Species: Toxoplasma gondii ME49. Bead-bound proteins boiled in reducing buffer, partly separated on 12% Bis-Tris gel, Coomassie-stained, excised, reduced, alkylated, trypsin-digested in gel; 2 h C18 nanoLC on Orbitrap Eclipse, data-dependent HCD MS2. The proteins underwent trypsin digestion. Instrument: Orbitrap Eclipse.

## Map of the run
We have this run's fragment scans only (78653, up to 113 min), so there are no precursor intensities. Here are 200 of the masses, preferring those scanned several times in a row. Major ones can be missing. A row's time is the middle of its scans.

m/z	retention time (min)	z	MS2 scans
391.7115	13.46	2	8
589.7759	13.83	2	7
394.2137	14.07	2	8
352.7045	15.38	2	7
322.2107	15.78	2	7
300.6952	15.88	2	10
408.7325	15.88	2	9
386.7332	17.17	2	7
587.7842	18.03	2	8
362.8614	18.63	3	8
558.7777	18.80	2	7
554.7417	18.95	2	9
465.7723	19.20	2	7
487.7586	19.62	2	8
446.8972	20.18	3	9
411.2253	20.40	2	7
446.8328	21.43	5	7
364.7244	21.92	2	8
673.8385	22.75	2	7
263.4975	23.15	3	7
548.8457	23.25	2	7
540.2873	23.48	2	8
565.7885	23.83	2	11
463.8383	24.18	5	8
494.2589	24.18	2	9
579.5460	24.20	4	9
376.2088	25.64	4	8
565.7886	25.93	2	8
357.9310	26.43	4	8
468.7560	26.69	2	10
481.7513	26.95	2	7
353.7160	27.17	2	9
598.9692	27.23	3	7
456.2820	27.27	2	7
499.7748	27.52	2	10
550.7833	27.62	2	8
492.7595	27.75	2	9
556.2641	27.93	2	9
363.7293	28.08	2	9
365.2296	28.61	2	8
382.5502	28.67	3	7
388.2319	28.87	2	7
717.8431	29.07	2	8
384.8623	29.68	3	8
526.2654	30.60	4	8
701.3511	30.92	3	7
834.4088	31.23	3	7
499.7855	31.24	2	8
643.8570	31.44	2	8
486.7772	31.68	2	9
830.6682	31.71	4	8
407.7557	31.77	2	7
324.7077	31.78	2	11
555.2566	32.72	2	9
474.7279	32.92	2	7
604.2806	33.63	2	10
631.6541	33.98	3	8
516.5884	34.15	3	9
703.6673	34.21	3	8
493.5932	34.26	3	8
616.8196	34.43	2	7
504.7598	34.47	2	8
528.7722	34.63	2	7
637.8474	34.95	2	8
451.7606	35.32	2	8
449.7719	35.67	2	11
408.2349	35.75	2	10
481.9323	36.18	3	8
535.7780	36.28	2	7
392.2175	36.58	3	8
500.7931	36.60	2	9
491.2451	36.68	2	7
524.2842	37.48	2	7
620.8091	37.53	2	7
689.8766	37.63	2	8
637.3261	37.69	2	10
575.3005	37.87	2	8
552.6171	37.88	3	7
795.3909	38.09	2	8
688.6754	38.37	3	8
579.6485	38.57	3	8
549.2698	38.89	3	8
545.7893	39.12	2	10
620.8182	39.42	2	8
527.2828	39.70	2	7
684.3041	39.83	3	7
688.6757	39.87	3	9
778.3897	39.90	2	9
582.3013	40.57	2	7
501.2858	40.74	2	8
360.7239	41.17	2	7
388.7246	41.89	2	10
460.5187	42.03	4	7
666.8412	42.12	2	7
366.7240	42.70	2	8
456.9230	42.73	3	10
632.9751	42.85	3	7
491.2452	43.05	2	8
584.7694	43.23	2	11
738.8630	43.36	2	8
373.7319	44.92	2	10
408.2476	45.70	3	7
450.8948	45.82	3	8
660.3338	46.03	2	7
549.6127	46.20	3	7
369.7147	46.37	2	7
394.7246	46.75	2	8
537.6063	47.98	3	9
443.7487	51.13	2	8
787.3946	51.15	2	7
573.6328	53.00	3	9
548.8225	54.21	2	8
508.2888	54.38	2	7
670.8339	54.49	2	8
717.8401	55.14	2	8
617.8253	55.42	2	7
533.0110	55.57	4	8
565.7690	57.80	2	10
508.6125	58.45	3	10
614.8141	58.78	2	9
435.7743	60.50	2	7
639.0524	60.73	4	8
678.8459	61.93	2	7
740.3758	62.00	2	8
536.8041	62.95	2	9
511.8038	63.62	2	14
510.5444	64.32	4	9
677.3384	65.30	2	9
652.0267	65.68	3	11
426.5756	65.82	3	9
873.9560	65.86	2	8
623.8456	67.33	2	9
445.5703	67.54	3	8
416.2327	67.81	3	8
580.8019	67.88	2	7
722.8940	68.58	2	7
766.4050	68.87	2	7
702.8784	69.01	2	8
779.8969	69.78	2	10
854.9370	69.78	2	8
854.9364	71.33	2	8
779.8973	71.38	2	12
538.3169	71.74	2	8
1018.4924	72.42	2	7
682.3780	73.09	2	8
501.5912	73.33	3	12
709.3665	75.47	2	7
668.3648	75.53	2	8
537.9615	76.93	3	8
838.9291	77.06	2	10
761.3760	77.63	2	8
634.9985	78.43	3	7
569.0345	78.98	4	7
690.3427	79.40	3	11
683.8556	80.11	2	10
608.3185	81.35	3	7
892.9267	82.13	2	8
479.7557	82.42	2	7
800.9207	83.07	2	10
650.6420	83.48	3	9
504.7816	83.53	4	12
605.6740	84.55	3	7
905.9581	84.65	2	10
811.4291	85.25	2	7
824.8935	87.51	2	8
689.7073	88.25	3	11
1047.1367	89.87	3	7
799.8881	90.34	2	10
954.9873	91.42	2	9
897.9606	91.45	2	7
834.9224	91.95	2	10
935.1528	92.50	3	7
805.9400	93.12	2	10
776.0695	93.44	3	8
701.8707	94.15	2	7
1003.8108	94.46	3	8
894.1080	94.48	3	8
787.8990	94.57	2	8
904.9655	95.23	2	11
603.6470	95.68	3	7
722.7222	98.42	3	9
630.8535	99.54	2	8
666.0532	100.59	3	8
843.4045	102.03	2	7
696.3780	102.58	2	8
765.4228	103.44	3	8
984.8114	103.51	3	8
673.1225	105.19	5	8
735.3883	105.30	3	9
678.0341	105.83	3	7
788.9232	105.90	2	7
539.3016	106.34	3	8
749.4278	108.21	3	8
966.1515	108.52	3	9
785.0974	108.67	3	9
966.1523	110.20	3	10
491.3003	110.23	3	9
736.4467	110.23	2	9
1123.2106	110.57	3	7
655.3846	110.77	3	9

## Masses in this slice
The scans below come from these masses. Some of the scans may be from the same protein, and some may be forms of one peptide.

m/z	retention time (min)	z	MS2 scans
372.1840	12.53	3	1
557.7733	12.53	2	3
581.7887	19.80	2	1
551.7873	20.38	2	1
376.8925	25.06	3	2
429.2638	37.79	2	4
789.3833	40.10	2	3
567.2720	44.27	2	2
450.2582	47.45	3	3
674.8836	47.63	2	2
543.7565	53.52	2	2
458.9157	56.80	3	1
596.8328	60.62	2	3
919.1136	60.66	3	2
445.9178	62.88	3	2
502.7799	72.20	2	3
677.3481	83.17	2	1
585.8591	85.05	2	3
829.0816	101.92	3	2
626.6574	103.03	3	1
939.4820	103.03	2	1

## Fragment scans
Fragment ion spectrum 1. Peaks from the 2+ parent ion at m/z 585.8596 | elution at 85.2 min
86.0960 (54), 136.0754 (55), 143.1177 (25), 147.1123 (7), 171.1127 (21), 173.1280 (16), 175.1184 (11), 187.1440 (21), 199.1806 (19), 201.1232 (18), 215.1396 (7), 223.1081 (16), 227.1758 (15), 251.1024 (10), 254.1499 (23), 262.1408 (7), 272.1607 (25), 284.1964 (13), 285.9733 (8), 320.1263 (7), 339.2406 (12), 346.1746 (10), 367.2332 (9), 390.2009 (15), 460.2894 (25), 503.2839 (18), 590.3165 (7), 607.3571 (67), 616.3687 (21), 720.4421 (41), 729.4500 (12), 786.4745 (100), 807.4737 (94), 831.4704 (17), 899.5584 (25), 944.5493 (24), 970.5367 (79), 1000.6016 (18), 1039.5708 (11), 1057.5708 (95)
Match: GLTIGLILQDK 0.99
Protein: IMC sub-compartment protein ISP2 (ISP2, A0A125YYN0)
Peak identities:
86.0960 54 imm L/I
136.0754 55 ?
143.1177 25 a2
147.1123 7 y1
171.1127 21 b2
173.1280 16 ?
175.1184 11 ?
187.1440 21 ?
199.1806 19 ?
201.1232 18 ?
215.1396 7 ?
223.1081 16 ?
227.1758 15 ?
251.1024 10 ?
254.1499 23 b3-H2O
262.1408 7 y2
272.1607 25 b3
284.1964 13 internal IGL
285.9733 8 ?
320.1263 7 ?
339.2406 12 ?
346.1746 10 ?
367.2332 9 b4-H2O
390.2009 15 y3
460.2894 25 ?
503.2839 18 y4
590.3165 7 ?
607.3571 67 ?
616.3687 21 y5
720.4421 41 ?
729.4500 12 y6
786.4745 100 y7
807.4737 94 ?
831.4704 17 ?
899.5584 25 y8
944.5493 24 ?
970.5367 79 ?
1000.6016 18 y9
1039.5708 11 ?
1057.5708 95 ?

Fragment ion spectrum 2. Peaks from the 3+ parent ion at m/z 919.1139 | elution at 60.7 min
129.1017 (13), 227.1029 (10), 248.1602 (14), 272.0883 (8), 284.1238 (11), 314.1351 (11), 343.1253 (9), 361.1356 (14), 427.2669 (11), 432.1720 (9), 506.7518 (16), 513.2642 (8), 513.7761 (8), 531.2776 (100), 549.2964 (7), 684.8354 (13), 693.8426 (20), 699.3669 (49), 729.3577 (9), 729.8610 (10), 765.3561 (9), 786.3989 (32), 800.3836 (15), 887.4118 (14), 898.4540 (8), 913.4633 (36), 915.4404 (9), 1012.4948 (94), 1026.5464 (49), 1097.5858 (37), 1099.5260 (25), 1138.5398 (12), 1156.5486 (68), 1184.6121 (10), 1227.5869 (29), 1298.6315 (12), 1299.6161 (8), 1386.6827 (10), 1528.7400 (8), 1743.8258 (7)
Match: KAGAVEEDLLASSDAAAGSPESPAPGETK 0.99
Protein: Proteasome 26S regulatory subunit (TGME49_313410, S8ERE3)
Peak identities:
129.1017 13 y1-H2O
227.1029 10 internal PE
248.1602 14 y2
272.0883 8 ?
284.1238 11 internal PGE
314.1351 11 internal SPE
343.1253 9 ?
361.1356 14 internal ASSD
427.2669 11 b5
432.1720 9 ?
506.7518 16 y10++
513.2642 8 y5-H2O
513.7761 8 b10++
531.2776 100 y5
549.2964 7 b11++
684.8354 13 b14-H2O++
693.8426 20 b14++
699.3669 49 y7
729.3577 9 b15++
729.8610 10 b15++ iso1
765.3561 9 ?
786.3989 32 y8
800.3836 15 b8
887.4118 14 ?
898.4540 8 ?
913.4633 36 b9
915.4404 9 y9
1012.4948 94 y10
1026.5464 49 b10
1097.5858 37 b11
1099.5260 25 y11
1138.5398 12 y12-H2O
1156.5486 68 y12
1184.6121 10 b12
1227.5869 29 y13
1298.6315 12 y14
1299.6161 8 ?
1386.6827 10 b14
1528.7400 8 b16
1743.8258 7 b19

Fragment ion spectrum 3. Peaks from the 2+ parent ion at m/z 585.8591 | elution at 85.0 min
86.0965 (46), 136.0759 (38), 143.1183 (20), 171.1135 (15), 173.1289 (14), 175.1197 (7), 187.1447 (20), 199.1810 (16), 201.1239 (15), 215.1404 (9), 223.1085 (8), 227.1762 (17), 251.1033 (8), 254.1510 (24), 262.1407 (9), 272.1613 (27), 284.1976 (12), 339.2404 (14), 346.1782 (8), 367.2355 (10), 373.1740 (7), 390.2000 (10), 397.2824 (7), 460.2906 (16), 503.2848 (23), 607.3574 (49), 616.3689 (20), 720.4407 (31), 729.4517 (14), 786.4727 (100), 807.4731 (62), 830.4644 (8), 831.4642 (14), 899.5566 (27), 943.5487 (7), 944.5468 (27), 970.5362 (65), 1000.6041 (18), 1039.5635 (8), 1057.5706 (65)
Same precursor as scan 1 and at about the same time. Recurring here: that scan's y2, y3, y4, y5, y6, y7, y8 and y9.
Match: GLTIGLILQDK 0.99
Protein: IMC sub-compartment protein ISP2 (ISP2, A0A125YYN0)
Peak identities:
86.0965 46 imm L/I
136.0759 38 ?
143.1183 20 a2
171.1135 15 b2
173.1289 14 ?
175.1197 7 ?
187.1447 20 internal LT-CO
199.1810 16 internal LI-CO
201.1239 15 ?
215.1404 9 internal LT
223.1085 8 ?
227.1762 17 internal LI
251.1033 8 ?
254.1510 24 b3-H2O
262.1407 9 y2
272.1613 27 b3
284.1976 12 internal IGL
339.2404 14 ?
346.1782 8 ?
367.2355 10 b4-H2O
373.1740 7 y3-NH3
390.2000 10 y3
397.2824 7 internal IGLI
460.2906 16 ?
503.2848 23 y4
607.3574 49 ?
616.3689 20 y5
720.4407 31 ?
729.4517 14 y6
786.4727 100 y7
807.4731 62 ?
830.4644 8 ?
831.4642 14 ?
899.5566 27 y8
943.5487 7 ?
944.5468 27 ?
970.5362 65 ?
1000.6041 18 y9
1039.5635 8 ?
1057.5706 65 ?

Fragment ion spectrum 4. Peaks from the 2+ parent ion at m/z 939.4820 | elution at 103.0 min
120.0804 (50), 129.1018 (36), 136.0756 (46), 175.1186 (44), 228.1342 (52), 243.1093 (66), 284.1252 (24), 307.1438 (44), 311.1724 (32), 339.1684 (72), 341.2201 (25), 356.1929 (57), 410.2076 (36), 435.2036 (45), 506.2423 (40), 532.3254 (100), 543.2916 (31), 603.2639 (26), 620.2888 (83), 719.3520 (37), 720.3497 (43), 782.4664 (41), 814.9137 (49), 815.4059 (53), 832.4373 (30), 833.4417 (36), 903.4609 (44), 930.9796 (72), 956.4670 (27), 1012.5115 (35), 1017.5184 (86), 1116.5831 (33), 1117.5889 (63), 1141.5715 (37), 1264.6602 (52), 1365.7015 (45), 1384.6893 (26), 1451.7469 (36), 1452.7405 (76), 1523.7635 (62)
Match: QNLASTFVNALVNAGAC(cam)K 0.99
Protein: Proteasome 26S regulatory subunit (TGME49_313410, S8ERE3)
Peak identities:
120.0804 50 imm F
129.1018 36 y1-H2O
136.0756 46 ?
175.1186 44 ?
228.1342 52 internal NL
243.1093 66 b2
284.1252 24 ?
307.1438 44 y2
311.1724 32 ?
339.1684 72 b3-NH3
341.2201 25 ?
356.1929 57 b3
410.2076 36 b4-NH3
435.2036 45 y4
506.2423 40 y5
532.3254 100 ?
543.2916 31 ?
603.2639 26 y6-NH3
620.2888 83 y6
719.3520 37 y7
720.3497 43 ?
782.4664 41 ?
814.9137 49 ?
815.4059 53 y8-NH3
832.4373 30 y8
833.4417 36 ?
903.4609 44 ?
930.9796 72 parent-NH3++
956.4670 27 ?
1012.5115 35 ?
1017.5184 86 y10
1116.5831 33 y11
1117.5889 63 ?
1141.5715 37 ?
1264.6602 52 ?
1365.7015 45 ?
1384.6893 26 ?
1451.7469 36 y14
1452.7405 76 ?
1523.7635 62 ?

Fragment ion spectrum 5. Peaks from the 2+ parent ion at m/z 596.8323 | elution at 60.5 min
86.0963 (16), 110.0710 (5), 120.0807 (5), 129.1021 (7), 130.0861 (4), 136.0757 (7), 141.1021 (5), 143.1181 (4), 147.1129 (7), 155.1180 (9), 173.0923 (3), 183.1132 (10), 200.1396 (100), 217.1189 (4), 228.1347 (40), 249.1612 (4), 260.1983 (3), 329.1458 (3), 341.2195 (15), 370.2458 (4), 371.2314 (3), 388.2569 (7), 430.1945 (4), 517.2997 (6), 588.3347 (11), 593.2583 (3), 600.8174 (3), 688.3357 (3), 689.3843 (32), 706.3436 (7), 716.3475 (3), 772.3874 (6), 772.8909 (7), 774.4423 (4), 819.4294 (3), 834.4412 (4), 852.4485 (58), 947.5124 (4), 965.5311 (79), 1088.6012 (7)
Match: NILYTAEQLK 0.99
Protein: IMC sub-compartment protein ISP2 (ISP2, A0A125YYN0)
Peak identities:
86.0963 16 imm L/I
110.0710 5 ?
120.0807 5 ?
129.1021 7 y1-H2O
130.0861 4 y1-NH3
136.0757 7 imm Y
141.1021 5 ?
143.1181 4 ?
147.1129 7 y1
155.1180 9 ?
173.0923 3 internal TA
183.1132 10 ?
200.1396 100 a2
217.1189 4 ?
228.1347 40 b2
249.1612 4 ?
260.1983 3 y2
329.1458 3 internal AEQ
341.2195 15 b3
370.2458 4 y3-H2O
371.2314 3 y3-NH3
388.2569 7 y3
430.1945 4 internal TAEQ
517.2997 6 y4
588.3347 11 y5
593.2583 3 ?
600.8174 3 ?
688.3357 3 ?
689.3843 32 y6
706.3436 7 ?
716.3475 3 ?
772.3874 6 ?
772.8909 7 ?
774.4423 4 ?
819.4294 3 ?
834.4412 4 y7-H2O
852.4485 58 y7
947.5124 4 ?
965.5311 79 y8
1088.6012 7 ?

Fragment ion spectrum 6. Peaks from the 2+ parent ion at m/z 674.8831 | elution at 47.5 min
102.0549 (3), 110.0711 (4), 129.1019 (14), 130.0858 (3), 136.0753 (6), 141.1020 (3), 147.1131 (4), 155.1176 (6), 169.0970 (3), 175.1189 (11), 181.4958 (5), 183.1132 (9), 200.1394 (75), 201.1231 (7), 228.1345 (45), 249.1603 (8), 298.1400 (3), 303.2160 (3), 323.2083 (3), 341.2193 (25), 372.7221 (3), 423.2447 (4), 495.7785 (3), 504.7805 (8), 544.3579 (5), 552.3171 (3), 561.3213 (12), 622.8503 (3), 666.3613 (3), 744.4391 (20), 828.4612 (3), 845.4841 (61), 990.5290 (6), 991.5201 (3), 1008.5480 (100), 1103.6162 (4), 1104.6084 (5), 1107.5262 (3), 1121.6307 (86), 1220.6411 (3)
Relative to scan 5, the neutral mass is about 156.10 Da heavier. The peaks in common include scan 5's b2 and b3. Moved by the same mass: scan 5's y1 to 303.22 (y2 here), y3 to 544.36 (y4 here), y5 to 744.44 (y6 here), y6 to 845.48 (y7 here), y7 to 1008.55 (y8 here).
Match: NILYTAEQLKR 0.99
Protein: IMC sub-compartment protein ISP2 (ISP2, A0A125YYN0)
Peak identities:
102.0549 3 imm E
110.0711 4 ?
129.1019 14 ?
130.0858 3 ?
136.0753 6 imm Y
141.1020 3 ?
147.1131 4 ?
155.1176 6 ?
169.0970 3 ?
175.1189 11 y1
181.4958 5 ?
183.1132 9 ?
200.1394 75 a2
201.1231 7 ?
228.1345 45 b2
249.1603 8 ?
298.1400 3 ?
303.2160 3 y2
323.2083 3 b3-H2O
341.2193 25 b3
372.7221 3 y6++
423.2447 4 y7++
495.7785 3 ?
504.7805 8 y8++
544.3579 5 y4
552.3171 3 y9-H2O++
561.3213 12 y9++
622.8503 3 ?
666.3613 3 ?
744.4391 20 y6
828.4612 3 y7-NH3
845.4841 61 y7
990.5290 6 y8-H2O
991.5201 3 y8-NH3
1008.5480 100 y8
1103.6162 4 y9-H2O
1104.6084 5 y9-NH3
1107.5262 3 ?
1121.6307 86 y9
1220.6411 3 ?

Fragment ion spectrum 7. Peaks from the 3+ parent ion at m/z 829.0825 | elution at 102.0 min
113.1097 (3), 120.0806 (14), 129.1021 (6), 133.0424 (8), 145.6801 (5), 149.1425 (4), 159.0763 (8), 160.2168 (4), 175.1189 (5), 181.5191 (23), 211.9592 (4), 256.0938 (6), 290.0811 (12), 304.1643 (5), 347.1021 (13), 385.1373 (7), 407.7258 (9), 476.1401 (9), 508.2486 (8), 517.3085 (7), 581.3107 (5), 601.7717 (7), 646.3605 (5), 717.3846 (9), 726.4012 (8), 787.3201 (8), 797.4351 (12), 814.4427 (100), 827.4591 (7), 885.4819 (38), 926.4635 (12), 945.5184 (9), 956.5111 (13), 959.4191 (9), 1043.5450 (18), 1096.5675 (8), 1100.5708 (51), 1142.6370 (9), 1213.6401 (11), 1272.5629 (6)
Match: DAC(cam)EPTLTALEALGSAAPAETQLR 0.99
Protein: Proteasome 26S regulatory subunit (TGME49_313410, S8ERE3)
Peak identities:
113.1097 3 ?
120.0806 14 ?
129.1021 6 ?
133.0424 8 imm C(cam)
145.6801 5 ?
149.1425 4 ?
159.0763 8 a2
160.2168 4 ?
175.1189 5 y1
181.5191 23 ?
211.9592 4 ?
256.0938 6 ?
290.0811 12 internal C(cam)E
304.1643 5 ?
347.1021 13 b3
385.1373 7 ?
407.7258 9 y7++
476.1401 9 b4
508.2486 8 ?
517.3085 7 y4
581.3107 5 ?
601.7717 7 ?
646.3605 5 y5
717.3846 9 y6
726.4012 8 ?
787.3201 8 b7
797.4351 12 ?
814.4427 100 y7
827.4591 7 ?
885.4819 38 y8
926.4635 12 ?
945.5184 9 ?
956.5111 13 y9
959.4191 9 b9
1043.5450 18 y10
1096.5675 8 ?
1100.5708 51 y11
1142.6370 9 ?
1213.6401 11 y12
1272.5629 6 b12

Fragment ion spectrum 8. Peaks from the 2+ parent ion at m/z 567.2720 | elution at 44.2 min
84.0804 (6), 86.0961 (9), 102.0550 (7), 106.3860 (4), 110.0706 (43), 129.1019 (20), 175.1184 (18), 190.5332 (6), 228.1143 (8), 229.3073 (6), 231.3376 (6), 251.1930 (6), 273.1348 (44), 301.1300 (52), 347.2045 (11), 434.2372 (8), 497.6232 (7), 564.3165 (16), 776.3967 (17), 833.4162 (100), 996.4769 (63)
Match: HYGPDFLER 0.99
Protein: IMC sub-compartment protein ISP2 (ISP2, A0A125YYN0)
Peak identities:
84.0804 6 ?
86.0961 9 imm L/I
102.0550 7 imm E
106.3860 4 ?
110.0706 43 imm H
129.1019 20 ?
175.1184 18 y1
190.5332 6 ?
228.1143 8 ?
229.3073 6 ?
231.3376 6 ?
251.1930 6 ?
273.1348 44 a2
301.1300 52 b2
347.2045 11 ?
434.2372 8 ?
497.6232 7 ?
564.3165 16 y4
776.3967 17 y6
833.4162 100 y7
996.4769 63 y8

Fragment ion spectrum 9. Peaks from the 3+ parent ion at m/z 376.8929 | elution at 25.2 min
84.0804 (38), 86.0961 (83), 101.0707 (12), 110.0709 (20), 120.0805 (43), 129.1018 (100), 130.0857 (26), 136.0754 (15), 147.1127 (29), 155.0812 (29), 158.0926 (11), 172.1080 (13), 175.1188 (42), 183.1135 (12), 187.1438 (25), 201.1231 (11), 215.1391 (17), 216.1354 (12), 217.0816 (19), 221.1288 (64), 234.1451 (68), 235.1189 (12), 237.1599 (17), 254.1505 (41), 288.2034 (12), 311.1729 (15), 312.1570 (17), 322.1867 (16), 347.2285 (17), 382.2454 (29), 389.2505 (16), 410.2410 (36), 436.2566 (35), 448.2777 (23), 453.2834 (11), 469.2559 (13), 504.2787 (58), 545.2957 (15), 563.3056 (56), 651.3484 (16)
Match: AKPGVIDTLSK 0.99
Protein: Proteasome 26S regulatory subunit (TGME49_313410, S8ERE3)
Peak identities:
84.0804 38 imm K-NH3
86.0961 83 imm L/I
101.0707 12 ?
110.0709 20 ?
120.0805 43 ?
129.1018 100 y1-H2O
130.0857 26 y1-NH3
136.0754 15 ?
147.1127 29 y1
155.0812 29 ?
158.0926 11 ?
172.1080 13 ?
175.1188 42 ?
183.1135 12 b2-NH3
187.1438 25 ?
201.1231 11 ?
215.1391 17 ?
216.1354 12 y2-H2O
217.0816 19 ?
221.1288 64 ?
234.1451 68 y2
235.1189 12 ?
237.1599 17 ?
254.1505 41 internal PGV
288.2034 12 ?
311.1729 15 ?
312.1570 17 ?
322.1867 16 ?
347.2285 17 y3
382.2454 29 internal KPGV
389.2505 16 ?
410.2410 36 ?
436.2566 35 b5-NH3
448.2777 23 y4
453.2834 11 b5
469.2559 13 ?
504.2787 58 ?
545.2957 15 y5-H2O
563.3056 56 y5
651.3484 16 ?

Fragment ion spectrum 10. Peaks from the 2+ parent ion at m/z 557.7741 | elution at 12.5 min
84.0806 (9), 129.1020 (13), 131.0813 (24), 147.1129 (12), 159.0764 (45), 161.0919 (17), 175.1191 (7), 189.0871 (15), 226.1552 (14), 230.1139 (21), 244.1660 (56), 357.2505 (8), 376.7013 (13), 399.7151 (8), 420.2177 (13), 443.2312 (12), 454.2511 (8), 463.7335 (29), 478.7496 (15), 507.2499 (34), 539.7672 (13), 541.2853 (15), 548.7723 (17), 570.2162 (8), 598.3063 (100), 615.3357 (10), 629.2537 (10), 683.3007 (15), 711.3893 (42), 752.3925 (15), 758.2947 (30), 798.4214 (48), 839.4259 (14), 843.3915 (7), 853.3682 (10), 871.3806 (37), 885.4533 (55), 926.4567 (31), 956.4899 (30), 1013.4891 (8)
Match: TSSSHEELPK 0.99
Protein: IMC sub-compartment protein ISP2 (ISP2, A0A125YYN0)
Peak identities:
84.0806 9 imm K-NH3
129.1020 13 y1-H2O
131.0813 24 ?
147.1129 12 y1
159.0764 45 ?
161.0919 17 a2
175.1191 7 ?
189.0871 15 b2
226.1552 14 y2-H2O
230.1139 21 ?
244.1660 56 y2
357.2505 8 y3
376.7013 13 y6++
399.7151 8 ?
420.2177 13 y7++
443.2312 12 ?
454.2511 8 ?
463.7335 29 y8++
478.7496 15 ?
507.2499 34 y9++
539.7672 13 ?
541.2853 15 ?
548.7723 17 parent-H2O++
570.2162 8 ?
598.3063 100 y5-NH3
615.3357 10 y5
629.2537 10 b6
683.3007 15 ?
711.3893 42 ?
752.3925 15 y6
758.2947 30 b7
798.4214 48 ?
839.4259 14 y7
843.3915 7 a8
853.3682 10 b8-H2O
871.3806 37 b8
885.4533 55 ?
926.4567 31 y8
956.4899 30 ?
1013.4891 8 y9
Probable second peptide in the scan: SAASSLGSAHAR (2+, m/z 557.78): b2 159.08, y1 175.12, b3 230.11, y4 454.25, y5 541.29, y7 711.39, y8 798.42, y9 885.45, y10 956.49

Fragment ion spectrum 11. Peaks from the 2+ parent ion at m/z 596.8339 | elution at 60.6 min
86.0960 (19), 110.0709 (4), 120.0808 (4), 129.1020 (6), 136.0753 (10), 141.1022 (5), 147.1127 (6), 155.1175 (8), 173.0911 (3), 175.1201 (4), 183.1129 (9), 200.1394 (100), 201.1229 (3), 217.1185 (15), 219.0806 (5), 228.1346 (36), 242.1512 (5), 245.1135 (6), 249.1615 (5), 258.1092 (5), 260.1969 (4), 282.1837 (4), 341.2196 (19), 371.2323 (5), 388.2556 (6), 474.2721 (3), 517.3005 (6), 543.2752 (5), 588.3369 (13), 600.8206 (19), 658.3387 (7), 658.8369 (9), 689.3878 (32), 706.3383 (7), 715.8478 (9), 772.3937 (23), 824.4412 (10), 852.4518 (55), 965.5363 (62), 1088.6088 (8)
The same precursor as scan 5 and at about the same time. Recurring here: that scan's y1, y2, y3, y4, y5, y6, y7 and y8.
Match: NILYTAEQLK 0.99
Protein: IMC sub-compartment protein ISP2 (ISP2, A0A125YYN0)
Peak identities:
86.0960 19 imm L/I
110.0709 4 ?
120.0808 4 ?
129.1020 6 y1-H2O
136.0753 10 imm Y
141.1022 5 ?
147.1127 6 y1
155.1175 8 ?
173.0911 3 internal TA
175.1201 4 ?
183.1129 9 ?
200.1394 100 a2
201.1229 3 ?
217.1185 15 ?
219.0806 5 ?
228.1346 36 b2
242.1512 5 internal QL
245.1135 6 ?
249.1615 5 ?
258.1092 5 internal EQ
260.1969 4 y2
282.1837 4 ?
341.2196 19 b3
371.2323 5 y3-NH3
388.2556 6 y3
474.2721 3 y8-H2O++
517.3005 6 y4
543.2752 5 ?
588.3369 13 y5
600.8206 19 ?
658.3387 7 ?
658.8369 9 ?
689.3878 32 y6
706.3383 7 ?
715.8478 9 ?
772.3937 23 ?
824.4412 10 ?
852.4518 55 y7
965.5363 62 y8
1088.6088 8 ?

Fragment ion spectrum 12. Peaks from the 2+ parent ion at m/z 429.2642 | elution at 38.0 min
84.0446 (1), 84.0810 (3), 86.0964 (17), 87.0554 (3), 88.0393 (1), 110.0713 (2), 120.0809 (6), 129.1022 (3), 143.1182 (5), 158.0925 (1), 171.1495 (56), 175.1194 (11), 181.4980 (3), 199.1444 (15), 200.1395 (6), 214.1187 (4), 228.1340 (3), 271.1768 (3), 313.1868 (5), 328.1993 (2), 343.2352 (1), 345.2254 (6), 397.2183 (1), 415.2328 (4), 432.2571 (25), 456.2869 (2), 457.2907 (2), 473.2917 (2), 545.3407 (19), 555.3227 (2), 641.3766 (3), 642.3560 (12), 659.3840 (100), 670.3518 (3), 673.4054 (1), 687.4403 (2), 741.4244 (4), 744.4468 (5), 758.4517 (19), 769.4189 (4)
Match: VVNLSGIR 0.99
Protein: IMC sub-compartment protein ISP2 (ISP2, A0A125YYN0)
Peak identities:
84.0446 1 ?
84.0810 3 ?
86.0964 17 imm L/I
87.0554 3 imm N
88.0393 1 ?
110.0713 2 ?
120.0809 6 ?
129.1022 3 ?
143.1182 5 ?
158.0925 1 y1-NH3
171.1495 56 a2
175.1194 11 y1
181.4980 3 ?
199.1444 15 b2
200.1395 6 internal NL-CO
214.1187 4 internal VN
228.1340 3 internal NL
271.1768 3 y2-NH3
313.1868 5 b3
328.1993 2 y3-NH3
343.2352 1 ?
345.2254 6 y3
397.2183 1 ?
415.2328 4 y4-NH3
432.2571 25 y4
456.2869 2 ?
457.2907 2 ?
473.2917 2 ?
545.3407 19 y5
555.3227 2 ?
641.3766 3 y6-H2O
642.3560 12 y6-NH3
659.3840 100 y6
670.3518 3 ?
673.4054 1 ?
687.4403 2 ?
741.4244 4 y7-NH3
744.4468 5 ?
758.4517 19 y7
769.4189 4 ?

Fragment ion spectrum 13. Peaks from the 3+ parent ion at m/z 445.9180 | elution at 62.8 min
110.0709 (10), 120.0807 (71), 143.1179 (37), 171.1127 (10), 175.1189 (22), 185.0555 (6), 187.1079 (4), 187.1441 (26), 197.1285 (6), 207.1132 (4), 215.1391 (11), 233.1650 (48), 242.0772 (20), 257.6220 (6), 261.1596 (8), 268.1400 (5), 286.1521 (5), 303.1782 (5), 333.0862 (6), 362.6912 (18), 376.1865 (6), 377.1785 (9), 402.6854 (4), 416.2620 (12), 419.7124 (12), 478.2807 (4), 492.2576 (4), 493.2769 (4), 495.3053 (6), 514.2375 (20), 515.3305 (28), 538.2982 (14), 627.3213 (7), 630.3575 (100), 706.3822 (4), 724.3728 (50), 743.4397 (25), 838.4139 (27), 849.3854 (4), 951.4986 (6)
Match: GLLTINPLHSDR 0.99
Protein: Proteasome 26S regulatory subunit (TGME49_313410, S8ERE3)
Peak identities:
110.0709 10 imm H
120.0807 71 ?
143.1179 37 a2
171.1127 10 b2
175.1189 22 y1
185.0555 6 ?
187.1079 4 ?
187.1441 26 ?
197.1285 6 ?
207.1132 4 ?
215.1391 11 ?
233.1650 48 ?
242.0772 20 ?
257.6220 6 y4++
261.1596 8 ?
268.1400 5 ?
286.1521 5 ?
303.1782 5 ?
333.0862 6 ?
362.6912 18 y6++
376.1865 6 ?
377.1785 9 y3
402.6854 4 ?
416.2620 12 ?
419.7124 12 y7++
478.2807 4 ?
492.2576 4 ?
493.2769 4 ?
495.3053 6 ?
514.2375 20 y4
515.3305 28 ?
538.2982 14 ?
627.3213 7 y5
630.3575 100 ?
706.3822 4 ?
724.3728 50 y6
743.4397 25 ?
838.4139 27 y7
849.3854 4 ?
951.4986 6 y8
Probable second peptide in the scan: FLDVLQR (2+, m/z 445.76): b2 261.16, y2 303.18, b3 376.19, y3 416.26, y4 515.33, y5 630.36, y6 743.44

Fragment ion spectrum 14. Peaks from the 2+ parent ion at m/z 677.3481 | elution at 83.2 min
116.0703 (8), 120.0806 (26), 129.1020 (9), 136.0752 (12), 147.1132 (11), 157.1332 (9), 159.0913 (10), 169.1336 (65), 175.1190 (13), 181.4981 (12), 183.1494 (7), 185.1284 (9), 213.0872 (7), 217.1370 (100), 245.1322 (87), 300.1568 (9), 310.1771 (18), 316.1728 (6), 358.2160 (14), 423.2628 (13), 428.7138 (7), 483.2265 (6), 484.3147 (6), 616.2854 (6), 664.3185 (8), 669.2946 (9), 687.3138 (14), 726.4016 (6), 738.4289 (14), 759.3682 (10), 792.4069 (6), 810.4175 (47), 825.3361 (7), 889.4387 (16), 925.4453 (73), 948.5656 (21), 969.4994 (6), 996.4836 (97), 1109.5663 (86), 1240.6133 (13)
Match: LMLADGGSWLYK 0.99
Protein: Proteasome 26S regulatory subunit (TGME49_313410, S8ERE3)
Peak identities:
116.0703 8 ?
120.0806 26 ?
129.1020 9 y1-H2O
136.0752 12 imm Y
147.1132 11 y1
157.1332 9 internal LA-CO
159.0913 10 imm W
169.1336 65 ?
175.1190 13 ?
181.4981 12 ?
183.1494 7 ?
185.1284 9 internal LA
213.0872 7 ?
217.1370 100 a2
245.1322 87 b2
300.1568 9 internal LAD
310.1771 18 y2
316.1728 6 internal MLA
358.2160 14 b3
423.2628 13 y3
428.7138 7 ?
483.2265 6 ?
484.3147 6 ?
616.2854 6 ?
664.3185 8 ?
669.2946 9 ?
687.3138 14 ?
726.4016 6 ?
738.4289 14 ?
759.3682 10 ?
792.4069 6 y7-H2O
810.4175 47 y7
825.3361 7 ?
889.4387 16 ?
925.4453 73 y8
948.5656 21 ?
969.4994 6 ?
996.4836 97 y9
1109.5663 86 y10
1240.6133 13 y11

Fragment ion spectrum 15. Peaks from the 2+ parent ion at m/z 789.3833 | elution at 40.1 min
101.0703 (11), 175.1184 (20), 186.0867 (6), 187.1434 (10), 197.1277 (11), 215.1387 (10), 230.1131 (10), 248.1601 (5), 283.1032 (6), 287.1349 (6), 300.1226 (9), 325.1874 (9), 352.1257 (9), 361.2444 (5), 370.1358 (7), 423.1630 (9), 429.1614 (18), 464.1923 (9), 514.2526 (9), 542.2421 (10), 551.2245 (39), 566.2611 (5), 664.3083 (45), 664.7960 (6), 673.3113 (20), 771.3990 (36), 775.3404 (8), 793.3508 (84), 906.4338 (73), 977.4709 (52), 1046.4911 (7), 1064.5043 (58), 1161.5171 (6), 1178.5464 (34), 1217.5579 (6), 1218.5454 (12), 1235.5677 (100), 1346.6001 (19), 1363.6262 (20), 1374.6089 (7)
Match: LTQGNSAIELSC(cam)ER 0.99
Protein: IMC sub-compartment protein ISP2 (ISP2, A0A125YYN0)
Peak identities:
101.0703 11 imm Q
175.1184 20 y1
186.0867 6 internal QG
187.1434 10 a2
197.1277 11 b2-H2O
215.1387 10 b2
230.1131 10 internal TQ
248.1601 5 ?
283.1032 6 ?
287.1349 6 y2-NH3
300.1226 9 ?
325.1874 9 b3-H2O
352.1257 9 ?
361.2444 5 ?
370.1358 7 ?
423.1630 9 ?
429.1614 18 ?
464.1923 9 y3
514.2526 9 ?
542.2421 10 ?
551.2245 39 y4
566.2611 5 ?
664.3083 45 y5
664.7960 6 ?
673.3113 20 y12-H2O++
771.3990 36 ?
775.3404 8 y6-H2O
793.3508 84 y6
906.4338 73 y7
977.4709 52 y8
1046.4911 7 y9-H2O
1064.5043 58 y9
1161.5171 6 y10-NH3
1178.5464 34 y10
1217.5579 6 y11-H2O
1218.5454 12 y11-NH3
1235.5677 100 y11
1346.6001 19 y12-NH3
1363.6262 20 y12
1374.6089 7 ?

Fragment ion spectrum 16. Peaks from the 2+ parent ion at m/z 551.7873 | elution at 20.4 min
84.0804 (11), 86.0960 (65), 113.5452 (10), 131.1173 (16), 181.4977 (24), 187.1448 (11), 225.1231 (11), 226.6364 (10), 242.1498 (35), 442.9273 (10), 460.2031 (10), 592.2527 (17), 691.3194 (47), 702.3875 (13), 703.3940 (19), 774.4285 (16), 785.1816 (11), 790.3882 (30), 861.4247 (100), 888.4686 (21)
Match: IQAVVEQC(cam)R 0.99
Protein: Proteasome 26S regulatory subunit (TGME49_313410, S8ERE3)
Peak identities:
84.0804 11 ?
86.0960 65 imm L/I
113.5452 10 ?
131.1173 16 ?
181.4977 24 ?
187.1448 11 ?
225.1231 11 b2-NH3
226.6364 10 ?
242.1498 35 b2
442.9273 10 ?
460.2031 10 ?
592.2527 17 y4
691.3194 47 y5
702.3875 13 ?
703.3940 19 ?
774.4285 16 ?
785.1816 11 ?
790.3882 30 y6
861.4247 100 y7
888.4686 21 ?

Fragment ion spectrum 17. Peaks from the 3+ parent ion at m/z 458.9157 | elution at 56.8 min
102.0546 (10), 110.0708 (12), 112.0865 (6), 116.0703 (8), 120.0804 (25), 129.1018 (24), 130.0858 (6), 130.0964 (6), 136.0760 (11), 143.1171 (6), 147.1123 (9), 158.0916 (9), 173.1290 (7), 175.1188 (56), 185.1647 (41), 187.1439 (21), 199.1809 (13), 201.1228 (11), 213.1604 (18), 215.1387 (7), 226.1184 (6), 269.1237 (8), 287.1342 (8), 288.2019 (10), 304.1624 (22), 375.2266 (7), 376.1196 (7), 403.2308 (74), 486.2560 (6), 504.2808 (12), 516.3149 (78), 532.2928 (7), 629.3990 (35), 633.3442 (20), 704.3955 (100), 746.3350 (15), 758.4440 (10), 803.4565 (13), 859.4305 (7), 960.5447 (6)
Match: IKEDMELLVER 0.99
Protein: Proteasome 26S regulatory subunit (TGME49_313410, S8ERE3)
Peak identities:
102.0546 10 imm E
110.0708 12 ?
112.0865 6 imm R-NH3
116.0703 8 ?
120.0804 25 ?
129.1018 24 ?
130.0858 6 ?
130.0964 6 ?
136.0760 11 ?
143.1171 6 ?
147.1123 9 ?
158.0916 9 y1-NH3
173.1290 7 ?
175.1188 56 y1
185.1647 41 internal LV-CO
187.1439 21 ?
199.1809 13 ?
201.1228 11 ?
213.1604 18 internal LV
215.1387 7 ?
226.1184 6 ?
269.1237 8 ?
287.1342 8 y2-NH3
288.2019 10 ?
304.1624 22 y2
375.2266 7 ?
376.1196 7 internal EDM
403.2308 74 y3
486.2560 6 b4
504.2808 12 ?
516.3149 78 y4
532.2928 7 ?
629.3990 35 y5
633.3442 20 ?
704.3955 100 ?
746.3350 15 b6
758.4440 10 y6
803.4565 13 ?
859.4305 7 b7
960.5447 6 ?

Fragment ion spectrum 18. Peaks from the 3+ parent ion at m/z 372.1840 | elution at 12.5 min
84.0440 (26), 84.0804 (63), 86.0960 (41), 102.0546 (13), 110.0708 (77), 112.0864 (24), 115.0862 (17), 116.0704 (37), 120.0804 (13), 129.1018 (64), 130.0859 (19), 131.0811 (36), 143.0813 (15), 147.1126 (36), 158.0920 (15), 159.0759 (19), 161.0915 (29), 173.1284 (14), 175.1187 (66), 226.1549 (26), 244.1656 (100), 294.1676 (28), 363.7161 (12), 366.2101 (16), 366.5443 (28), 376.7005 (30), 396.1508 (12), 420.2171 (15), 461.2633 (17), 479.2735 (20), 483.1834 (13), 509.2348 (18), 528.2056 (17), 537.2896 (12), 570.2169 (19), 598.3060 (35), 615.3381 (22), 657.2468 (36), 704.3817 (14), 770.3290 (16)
The same neutral mass as scan 10, in a different charge state and at about the same time. The peaks in common include scan 10's y1, y2, y5, y6++ and y7++.
Match: TSSSHEELPK 0.99
Protein: IMC sub-compartment protein ISP2 (ISP2, A0A125YYN0)
Peak identities:
84.0440 26 imm E-H2O
84.0804 63 imm K-NH3
86.0960 41 imm L/I
102.0546 13 imm E
110.0708 77 imm H
112.0864 24 ?
115.0862 17 ?
116.0704 37 ?
120.0804 13 ?
129.1018 64 y1-H2O
130.0859 19 y1-NH3
131.0811 36 ?
143.0813 15 ?
147.1126 36 y1
158.0920 15 ?
159.0759 19 ?
161.0915 29 a2
173.1284 14 ?
175.1187 66 ?
226.1549 26 y2-H2O
244.1656 100 y2
294.1676 28 ?
363.7161 12 ?
366.2101 16 ?
366.5443 28 ?
376.7005 30 y6++
396.1508 12 internal HEE
420.2171 15 y7++
461.2633 17 ?
479.2735 20 ?
483.1834 13 internal SHEE
509.2348 18 internal HEEL
528.2056 17 ?
537.2896 12 ?
570.2169 19 ?
598.3060 35 y5-NH3
615.3381 22 y5
657.2468 36 ?
704.3817 14 ?
770.3290 16 ?

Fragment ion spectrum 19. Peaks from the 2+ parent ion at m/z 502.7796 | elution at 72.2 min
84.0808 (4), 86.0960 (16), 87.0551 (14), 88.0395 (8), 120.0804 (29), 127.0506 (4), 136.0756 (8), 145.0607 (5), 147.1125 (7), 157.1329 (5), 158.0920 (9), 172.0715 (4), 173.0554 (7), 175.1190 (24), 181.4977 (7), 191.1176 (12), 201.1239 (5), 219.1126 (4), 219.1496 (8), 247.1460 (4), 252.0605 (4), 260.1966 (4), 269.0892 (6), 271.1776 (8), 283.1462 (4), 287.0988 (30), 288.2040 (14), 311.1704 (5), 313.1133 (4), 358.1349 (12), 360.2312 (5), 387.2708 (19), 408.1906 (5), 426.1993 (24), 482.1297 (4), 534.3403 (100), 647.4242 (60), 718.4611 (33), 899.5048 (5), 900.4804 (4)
Match: DGNALFVIR 0.99
Protein: Proteasome 26S regulatory subunit (TGME49_313410, S8ERE3)
Peak identities:
84.0808 4 ?
86.0960 16 imm L/I
87.0551 14 imm N
88.0395 8 a1
120.0804 29 imm F
127.0506 4 ?
136.0756 8 ?
145.0607 5 a2
147.1125 7 ?
157.1329 5 ?
158.0920 9 y1-NH3
172.0715 4 internal GN
173.0554 7 b2
175.1190 24 y1
181.4977 7 ?
191.1176 12 ?
201.1239 5 ?
219.1126 4 ?
219.1496 8 internal FV-CO
247.1460 4 internal FV
252.0605 4 ?
260.1966 4 ?
269.0892 6 b3-H2O
271.1776 8 y2-NH3
283.1462 4 ?
287.0988 30 b3
288.2040 14 y2
311.1704 5 ?
313.1133 4 ?
358.1349 12 b4
360.2312 5 internal LFV
387.2708 19 y3
408.1906 5 ?
426.1993 24 ?
482.1297 4 ?
534.3403 100 y4
647.4242 60 y5
718.4611 33 y6
899.5048 5 ?
900.4804 4 ?

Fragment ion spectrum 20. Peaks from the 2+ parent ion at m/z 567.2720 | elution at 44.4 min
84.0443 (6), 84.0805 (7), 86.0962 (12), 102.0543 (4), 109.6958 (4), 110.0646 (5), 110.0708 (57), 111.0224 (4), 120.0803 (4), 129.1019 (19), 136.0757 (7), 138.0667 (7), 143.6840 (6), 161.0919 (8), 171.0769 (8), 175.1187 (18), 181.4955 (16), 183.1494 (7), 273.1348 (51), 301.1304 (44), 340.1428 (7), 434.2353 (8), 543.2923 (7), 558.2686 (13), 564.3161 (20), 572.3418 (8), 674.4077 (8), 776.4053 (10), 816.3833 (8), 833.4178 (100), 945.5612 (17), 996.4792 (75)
The same precursor as scan 8 and at about the same time. Shared peaks include scan 8's b2, y1, y4, y7 and y8.
Match: HYGPDFLER 0.99
Protein: IMC sub-compartment protein ISP2 (ISP2, A0A125YYN0)
Peak identities:
84.0443 6 imm E-H2O
84.0805 7 ?
86.0962 12 imm L/I
102.0543 4 imm E
109.6958 4 ?
110.0646 5 ?
110.0708 57 imm H
111.0224 4 ?
120.0803 4 imm F
129.1019 19 ?
136.0757 7 imm Y
138.0667 7 ?
143.6840 6 ?
161.0919 8 ?
171.0769 8 ?
175.1187 18 y1
181.4955 16 ?
183.1494 7 ?
273.1348 51 a2
301.1304 44 b2
340.1428 7 b3-H2O
434.2353 8 ?
543.2923 7 ?
558.2686 13 parent-H2O++
564.3161 20 y4
572.3418 8 ?
674.4077 8 ?
776.4053 10 ?
816.3833 8 y7-NH3
833.4178 100 y7
945.5612 17 ?
996.4792 75 y8

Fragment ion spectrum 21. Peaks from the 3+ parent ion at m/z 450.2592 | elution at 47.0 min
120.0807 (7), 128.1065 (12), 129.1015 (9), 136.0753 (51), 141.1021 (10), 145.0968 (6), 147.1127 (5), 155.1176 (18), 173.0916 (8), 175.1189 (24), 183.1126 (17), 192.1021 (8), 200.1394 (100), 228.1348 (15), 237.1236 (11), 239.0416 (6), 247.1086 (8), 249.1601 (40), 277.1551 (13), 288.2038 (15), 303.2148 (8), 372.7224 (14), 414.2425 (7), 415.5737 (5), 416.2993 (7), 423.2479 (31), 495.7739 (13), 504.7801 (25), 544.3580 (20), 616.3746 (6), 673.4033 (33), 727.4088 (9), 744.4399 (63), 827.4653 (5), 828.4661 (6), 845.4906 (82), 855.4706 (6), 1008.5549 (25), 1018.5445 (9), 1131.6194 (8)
Same neutral mass as scan 6, in a different charge state. Shared peaks include that scan's y2, y4, y6, y6++, y7, y7++, y8 and y8++.
Match: NILYTAEQLKR 0.99
Protein: IMC sub-compartment protein ISP2 (ISP2, A0A125YYN0)
Peak identities:
120.0807 7 ?
128.1065 12 ?
129.1015 9 ?
136.0753 51 imm Y
141.1021 10 ?
145.0968 6 internal TA-CO
147.1127 5 ?
155.1176 18 ?
173.0916 8 internal TA
175.1189 24 y1
183.1126 17 ?
192.1021 8 ?
200.1394 100 a2
228.1348 15 b2
237.1236 11 ?
239.0416 6 ?
247.1086 8 ?
249.1601 40 internal LY-CO
277.1551 13 internal LY
288.2038 15 ?
303.2148 8 y2
372.7224 14 y6++
414.2425 7 y7-H2O++
415.5737 5 ?
416.2993 7 y3
423.2479 31 y7++
495.7739 13 y8-H2O++
504.7801 25 y8++
544.3580 20 y4
616.3746 6 ?
673.4033 33 y5
727.4088 9 y6-NH3
744.4399 63 y6
827.4653 5 ?
828.4661 6 y7-NH3
845.4906 82 y7
855.4706 6 ?
1008.5549 25 y8
1018.5445 9 ?
1131.6194 8 ?

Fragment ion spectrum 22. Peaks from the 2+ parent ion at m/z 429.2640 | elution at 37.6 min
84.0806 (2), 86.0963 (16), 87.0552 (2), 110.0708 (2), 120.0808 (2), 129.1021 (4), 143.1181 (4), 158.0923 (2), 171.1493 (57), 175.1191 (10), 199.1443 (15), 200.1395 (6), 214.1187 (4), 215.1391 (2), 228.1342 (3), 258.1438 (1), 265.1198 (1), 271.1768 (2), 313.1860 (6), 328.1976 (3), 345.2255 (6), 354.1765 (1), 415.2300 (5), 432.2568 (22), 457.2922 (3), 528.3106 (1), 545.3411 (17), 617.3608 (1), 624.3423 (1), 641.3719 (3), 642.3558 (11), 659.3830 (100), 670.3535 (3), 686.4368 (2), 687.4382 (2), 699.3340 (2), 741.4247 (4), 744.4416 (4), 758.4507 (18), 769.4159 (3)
Same precursor as scan 12 and at about the same time. Shared peaks include that scan's b2, b3, y1, y3, y4, y5, y6 and y7.
Match: VVNLSGIR 0.99
Protein: IMC sub-compartment protein ISP2 (ISP2, A0A125YYN0)
Peak identities:
84.0806 2 ?
86.0963 16 imm L/I
87.0552 2 imm N
110.0708 2 ?
120.0808 2 ?
129.1021 4 ?
143.1181 4 ?
158.0923 2 y1-NH3
171.1493 57 a2
175.1191 10 y1
199.1443 15 b2
200.1395 6 internal NL-CO
214.1187 4 internal VN
215.1391 2 ?
228.1342 3 internal NL
258.1438 1 internal LSG
265.1198 1 ?
271.1768 2 y2-NH3
313.1860 6 b3
328.1976 3 y3-NH3
345.2255 6 y3
354.1765 1 ?
415.2300 5 y4-NH3
432.2568 22 y4
457.2922 3 ?
528.3106 1 y5-NH3
545.3411 17 y5
617.3608 1 ?
624.3423 1 ?
641.3719 3 y6-H2O
642.3558 11 y6-NH3
659.3830 100 y6
670.3535 3 ?
686.4368 2 ?
687.4382 2 ?
699.3340 2 ?
741.4247 4 y7-NH3
744.4416 4 ?
758.4507 18 y7
769.4159 3 ?

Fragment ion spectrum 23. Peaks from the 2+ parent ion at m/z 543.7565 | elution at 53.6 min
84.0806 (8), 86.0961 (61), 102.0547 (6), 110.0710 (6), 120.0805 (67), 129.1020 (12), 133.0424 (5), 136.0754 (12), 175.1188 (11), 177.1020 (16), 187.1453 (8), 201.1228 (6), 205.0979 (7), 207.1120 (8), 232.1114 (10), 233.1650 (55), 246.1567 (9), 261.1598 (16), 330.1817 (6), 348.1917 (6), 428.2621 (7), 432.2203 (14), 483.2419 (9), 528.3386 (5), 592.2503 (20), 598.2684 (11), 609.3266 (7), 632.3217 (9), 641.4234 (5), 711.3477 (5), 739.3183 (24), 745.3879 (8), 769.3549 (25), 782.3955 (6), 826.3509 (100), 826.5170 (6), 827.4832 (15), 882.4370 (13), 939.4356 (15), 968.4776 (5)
Match: FLSFC(cam)GEAR 0.99
Protein: Proteasome 26S regulatory subunit (TGME49_313410, S8ERE3)
Peak identities:
84.0806 8 ?
86.0961 61 imm L/I
102.0547 6 imm E
110.0710 6 ?
120.0805 67 imm F
129.1020 12 ?
133.0424 5 imm C(cam)
136.0754 12 ?
175.1188 11 y1
177.1020 16 ?
187.1453 8 ?
201.1228 6 internal LS
205.0979 7 ?
207.1120 8 ?
232.1114 10 ?
233.1650 55 a2
246.1567 9 y2
261.1598 16 b2
330.1817 6 b3-H2O
348.1917 6 b3
428.2621 7 ?
432.2203 14 y4
483.2419 9 ?
528.3386 5 ?
592.2503 20 y5
598.2684 11 ?
609.3266 7 ?
632.3217 9 ?
641.4234 5 ?
711.3477 5 ?
739.3183 24 y6
745.3879 8 ?
769.3549 25 ?
782.3955 6 ?
826.3509 100 y7
826.5170 6 ?
827.4832 15 ?
882.4370 13 ?
939.4356 15 y8
968.4776 5 ?

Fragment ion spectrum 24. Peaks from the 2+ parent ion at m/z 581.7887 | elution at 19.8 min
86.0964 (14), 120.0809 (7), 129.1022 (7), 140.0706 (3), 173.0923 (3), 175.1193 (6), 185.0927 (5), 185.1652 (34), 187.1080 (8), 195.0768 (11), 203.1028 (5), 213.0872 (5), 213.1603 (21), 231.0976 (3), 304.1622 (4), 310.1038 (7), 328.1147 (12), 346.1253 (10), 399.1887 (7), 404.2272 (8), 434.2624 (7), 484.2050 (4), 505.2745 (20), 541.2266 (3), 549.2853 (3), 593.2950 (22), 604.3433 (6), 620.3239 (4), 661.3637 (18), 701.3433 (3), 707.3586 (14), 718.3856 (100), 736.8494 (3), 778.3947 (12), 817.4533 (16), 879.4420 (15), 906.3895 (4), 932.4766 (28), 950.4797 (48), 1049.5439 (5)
Match: ETDVGGVTGATR 0.99
Protein: Proteasome 26S regulatory subunit (TGME49_313410, S8ERE3)
Peak identities:
86.0964 14 ?
120.0809 7 ?
129.1022 7 ?
140.0706 3 ?
173.0923 3 internal AT
175.1193 6 y1
185.0927 5 ?
185.1652 34 ?
187.1080 8 ?
195.0768 11 ?
203.1028 5 a2
213.0872 5 b2-H2O
213.1603 21 ?
231.0976 3 b2
304.1622 4 ?
310.1038 7 ?
328.1147 12 b3-H2O
346.1253 10 b3
399.1887 7 ?
404.2272 8 y4
434.2624 7 ?
484.2050 4 b5-H2O
505.2745 20 y5
541.2266 3 b6-H2O
549.2853 3 ?
593.2950 22 ?
604.3433 6 y6
620.3239 4 ?
661.3637 18 y7
701.3433 3 ?
707.3586 14 ?
718.3856 100 y8
736.8494 3 ?
778.3947 12 ?
817.4533 16 y9
879.4420 15 ?
906.3895 4 ?
932.4766 28 y10
950.4797 48 ?
1049.5439 5 ?
Probable second peptide in the scan: IVATASADSTVK (2+, m/z 581.82): b2 213.16, y4 434.26, y5 549.29, y6 620.32, y7 707.36, y8 778.39, y9 879.44, y10 950.48, y11 1049.54

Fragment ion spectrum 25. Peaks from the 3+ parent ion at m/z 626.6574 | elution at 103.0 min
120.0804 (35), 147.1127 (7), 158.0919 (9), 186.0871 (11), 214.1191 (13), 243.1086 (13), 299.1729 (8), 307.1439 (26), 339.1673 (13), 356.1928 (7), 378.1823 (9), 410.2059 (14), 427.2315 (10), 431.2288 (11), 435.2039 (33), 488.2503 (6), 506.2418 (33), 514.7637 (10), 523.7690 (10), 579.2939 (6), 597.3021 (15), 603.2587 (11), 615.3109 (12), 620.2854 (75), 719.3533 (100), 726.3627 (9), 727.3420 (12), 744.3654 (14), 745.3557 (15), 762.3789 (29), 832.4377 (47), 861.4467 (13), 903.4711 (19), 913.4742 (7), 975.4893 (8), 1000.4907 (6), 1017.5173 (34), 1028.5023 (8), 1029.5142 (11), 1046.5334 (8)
Same neutral mass as scan 4, in a different charge state and at about the same time. The peaks in common include scan 4's b3, y2, y4, y5, y6, y7, y8 and y10.
Match: QNLASTFVNALVNAGAC(cam)K 0.99
Protein: Proteasome 26S regulatory subunit (TGME49_313410, S8ERE3)
Peak identities:
120.0804 35 imm F
147.1127 7 y1
158.0919 9 internal NA-CO
186.0871 11 internal NA
214.1191 13 internal VN
243.1086 13 b2
299.1729 8 internal NLA
307.1439 26 y2
339.1673 13 b3-NH3
356.1928 7 b3
378.1823 9 y3
410.2059 14 b4-NH3
427.2315 10 b4
431.2288 11 ?
435.2039 33 y4
488.2503 6 ?
506.2418 33 y5
514.7637 10 ?
523.7690 10 ?
579.2939 6 ?
597.3021 15 b6-H2O
603.2587 11 y6-NH3
615.3109 12 b6
620.2854 75 y6
719.3533 100 y7
726.3627 9 y14++
727.3420 12 ?
744.3654 14 b7-H2O
745.3557 15 b7-NH3
762.3789 29 b7
832.4377 47 y8
861.4467 13 b8
903.4711 19 y9
913.4742 7 ?
975.4893 8 b9
1000.4907 6 y10-NH3
1017.5173 34 y10
1028.5023 8 ?
1029.5142 11 b10-NH3
1046.5334 8 b10

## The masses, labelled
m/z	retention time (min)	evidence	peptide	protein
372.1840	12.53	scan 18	TSSSHEELPK	ISP2
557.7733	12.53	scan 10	TSSSHEELPK	ISP2
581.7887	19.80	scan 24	ETDVGGVTGATR	Proteasome 26S regulatory subunit (S8ERE3)
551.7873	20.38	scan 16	IQAVVEQC(cam)R	Proteasome 26S regulatory subunit (S8ERE3)
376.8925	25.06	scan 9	AKPGVIDTLSK	Proteasome 26S regulatory subunit (S8ERE3)
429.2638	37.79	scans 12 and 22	VVNLSGIR	ISP2
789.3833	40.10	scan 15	LTQGNSAIELSC(cam)ER	ISP2
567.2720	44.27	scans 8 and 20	HYGPDFLER	ISP2
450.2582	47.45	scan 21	NILYTAEQLKR	ISP2
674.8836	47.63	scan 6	NILYTAEQLKR	ISP2
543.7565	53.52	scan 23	FLSFC(cam)GEAR	Proteasome 26S regulatory subunit (S8ERE3)
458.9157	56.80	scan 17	IKEDMELLVER	Proteasome 26S regulatory subunit (S8ERE3)
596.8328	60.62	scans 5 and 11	NILYTAEQLK	ISP2
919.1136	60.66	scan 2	KAGAVEEDLLASSDAAAGSPESPAPGETK	Proteasome 26S regulatory subunit (S8ERE3)
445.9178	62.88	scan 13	GLLTINPLHSDR	Proteasome 26S regulatory subunit (S8ERE3)
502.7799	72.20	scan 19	DGNALFVIR	Proteasome 26S regulatory subunit (S8ERE3)
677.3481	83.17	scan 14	LMLADGGSWLYK	Proteasome 26S regulatory subunit (S8ERE3)
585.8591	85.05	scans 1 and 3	GLTIGLILQDK	ISP2
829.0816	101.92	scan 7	DAC(cam)EPTLTALEALGSAAPAETQLR	Proteasome 26S regulatory subunit (S8ERE3)
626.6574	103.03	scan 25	QNLASTFVNALVNAGAC(cam)K	Proteasome 26S regulatory subunit (S8ERE3)
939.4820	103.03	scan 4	QNLASTFVNALVNAGAC(cam)K	Proteasome 26S regulatory subunit (S8ERE3)

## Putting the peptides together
- Scans 1, 3, 5, 6, 8, 10, 11, 12, 15, 18, 20, 21 and 22: 7 peptides of IMC sub-compartment protein ISP2 (ISP2, A0A125YYN0). These scans cover residues 28-46, 50-60, 69-82 and 86-104 of its 160 residues.
- Scans 2, 4, 7, 9, 13, 14, 16, 17, 19, 23, 24 and 25: 11 peptides of Proteasome 26S regulatory subunit (TGME49_313410, S8ERE3). These scans cover residues 48-58, 177-205, 340-348, 431-448, 451-462, 640-663, 692-700, 751-762, 835-845, 888-896 and 907-918 of its 1091 residues.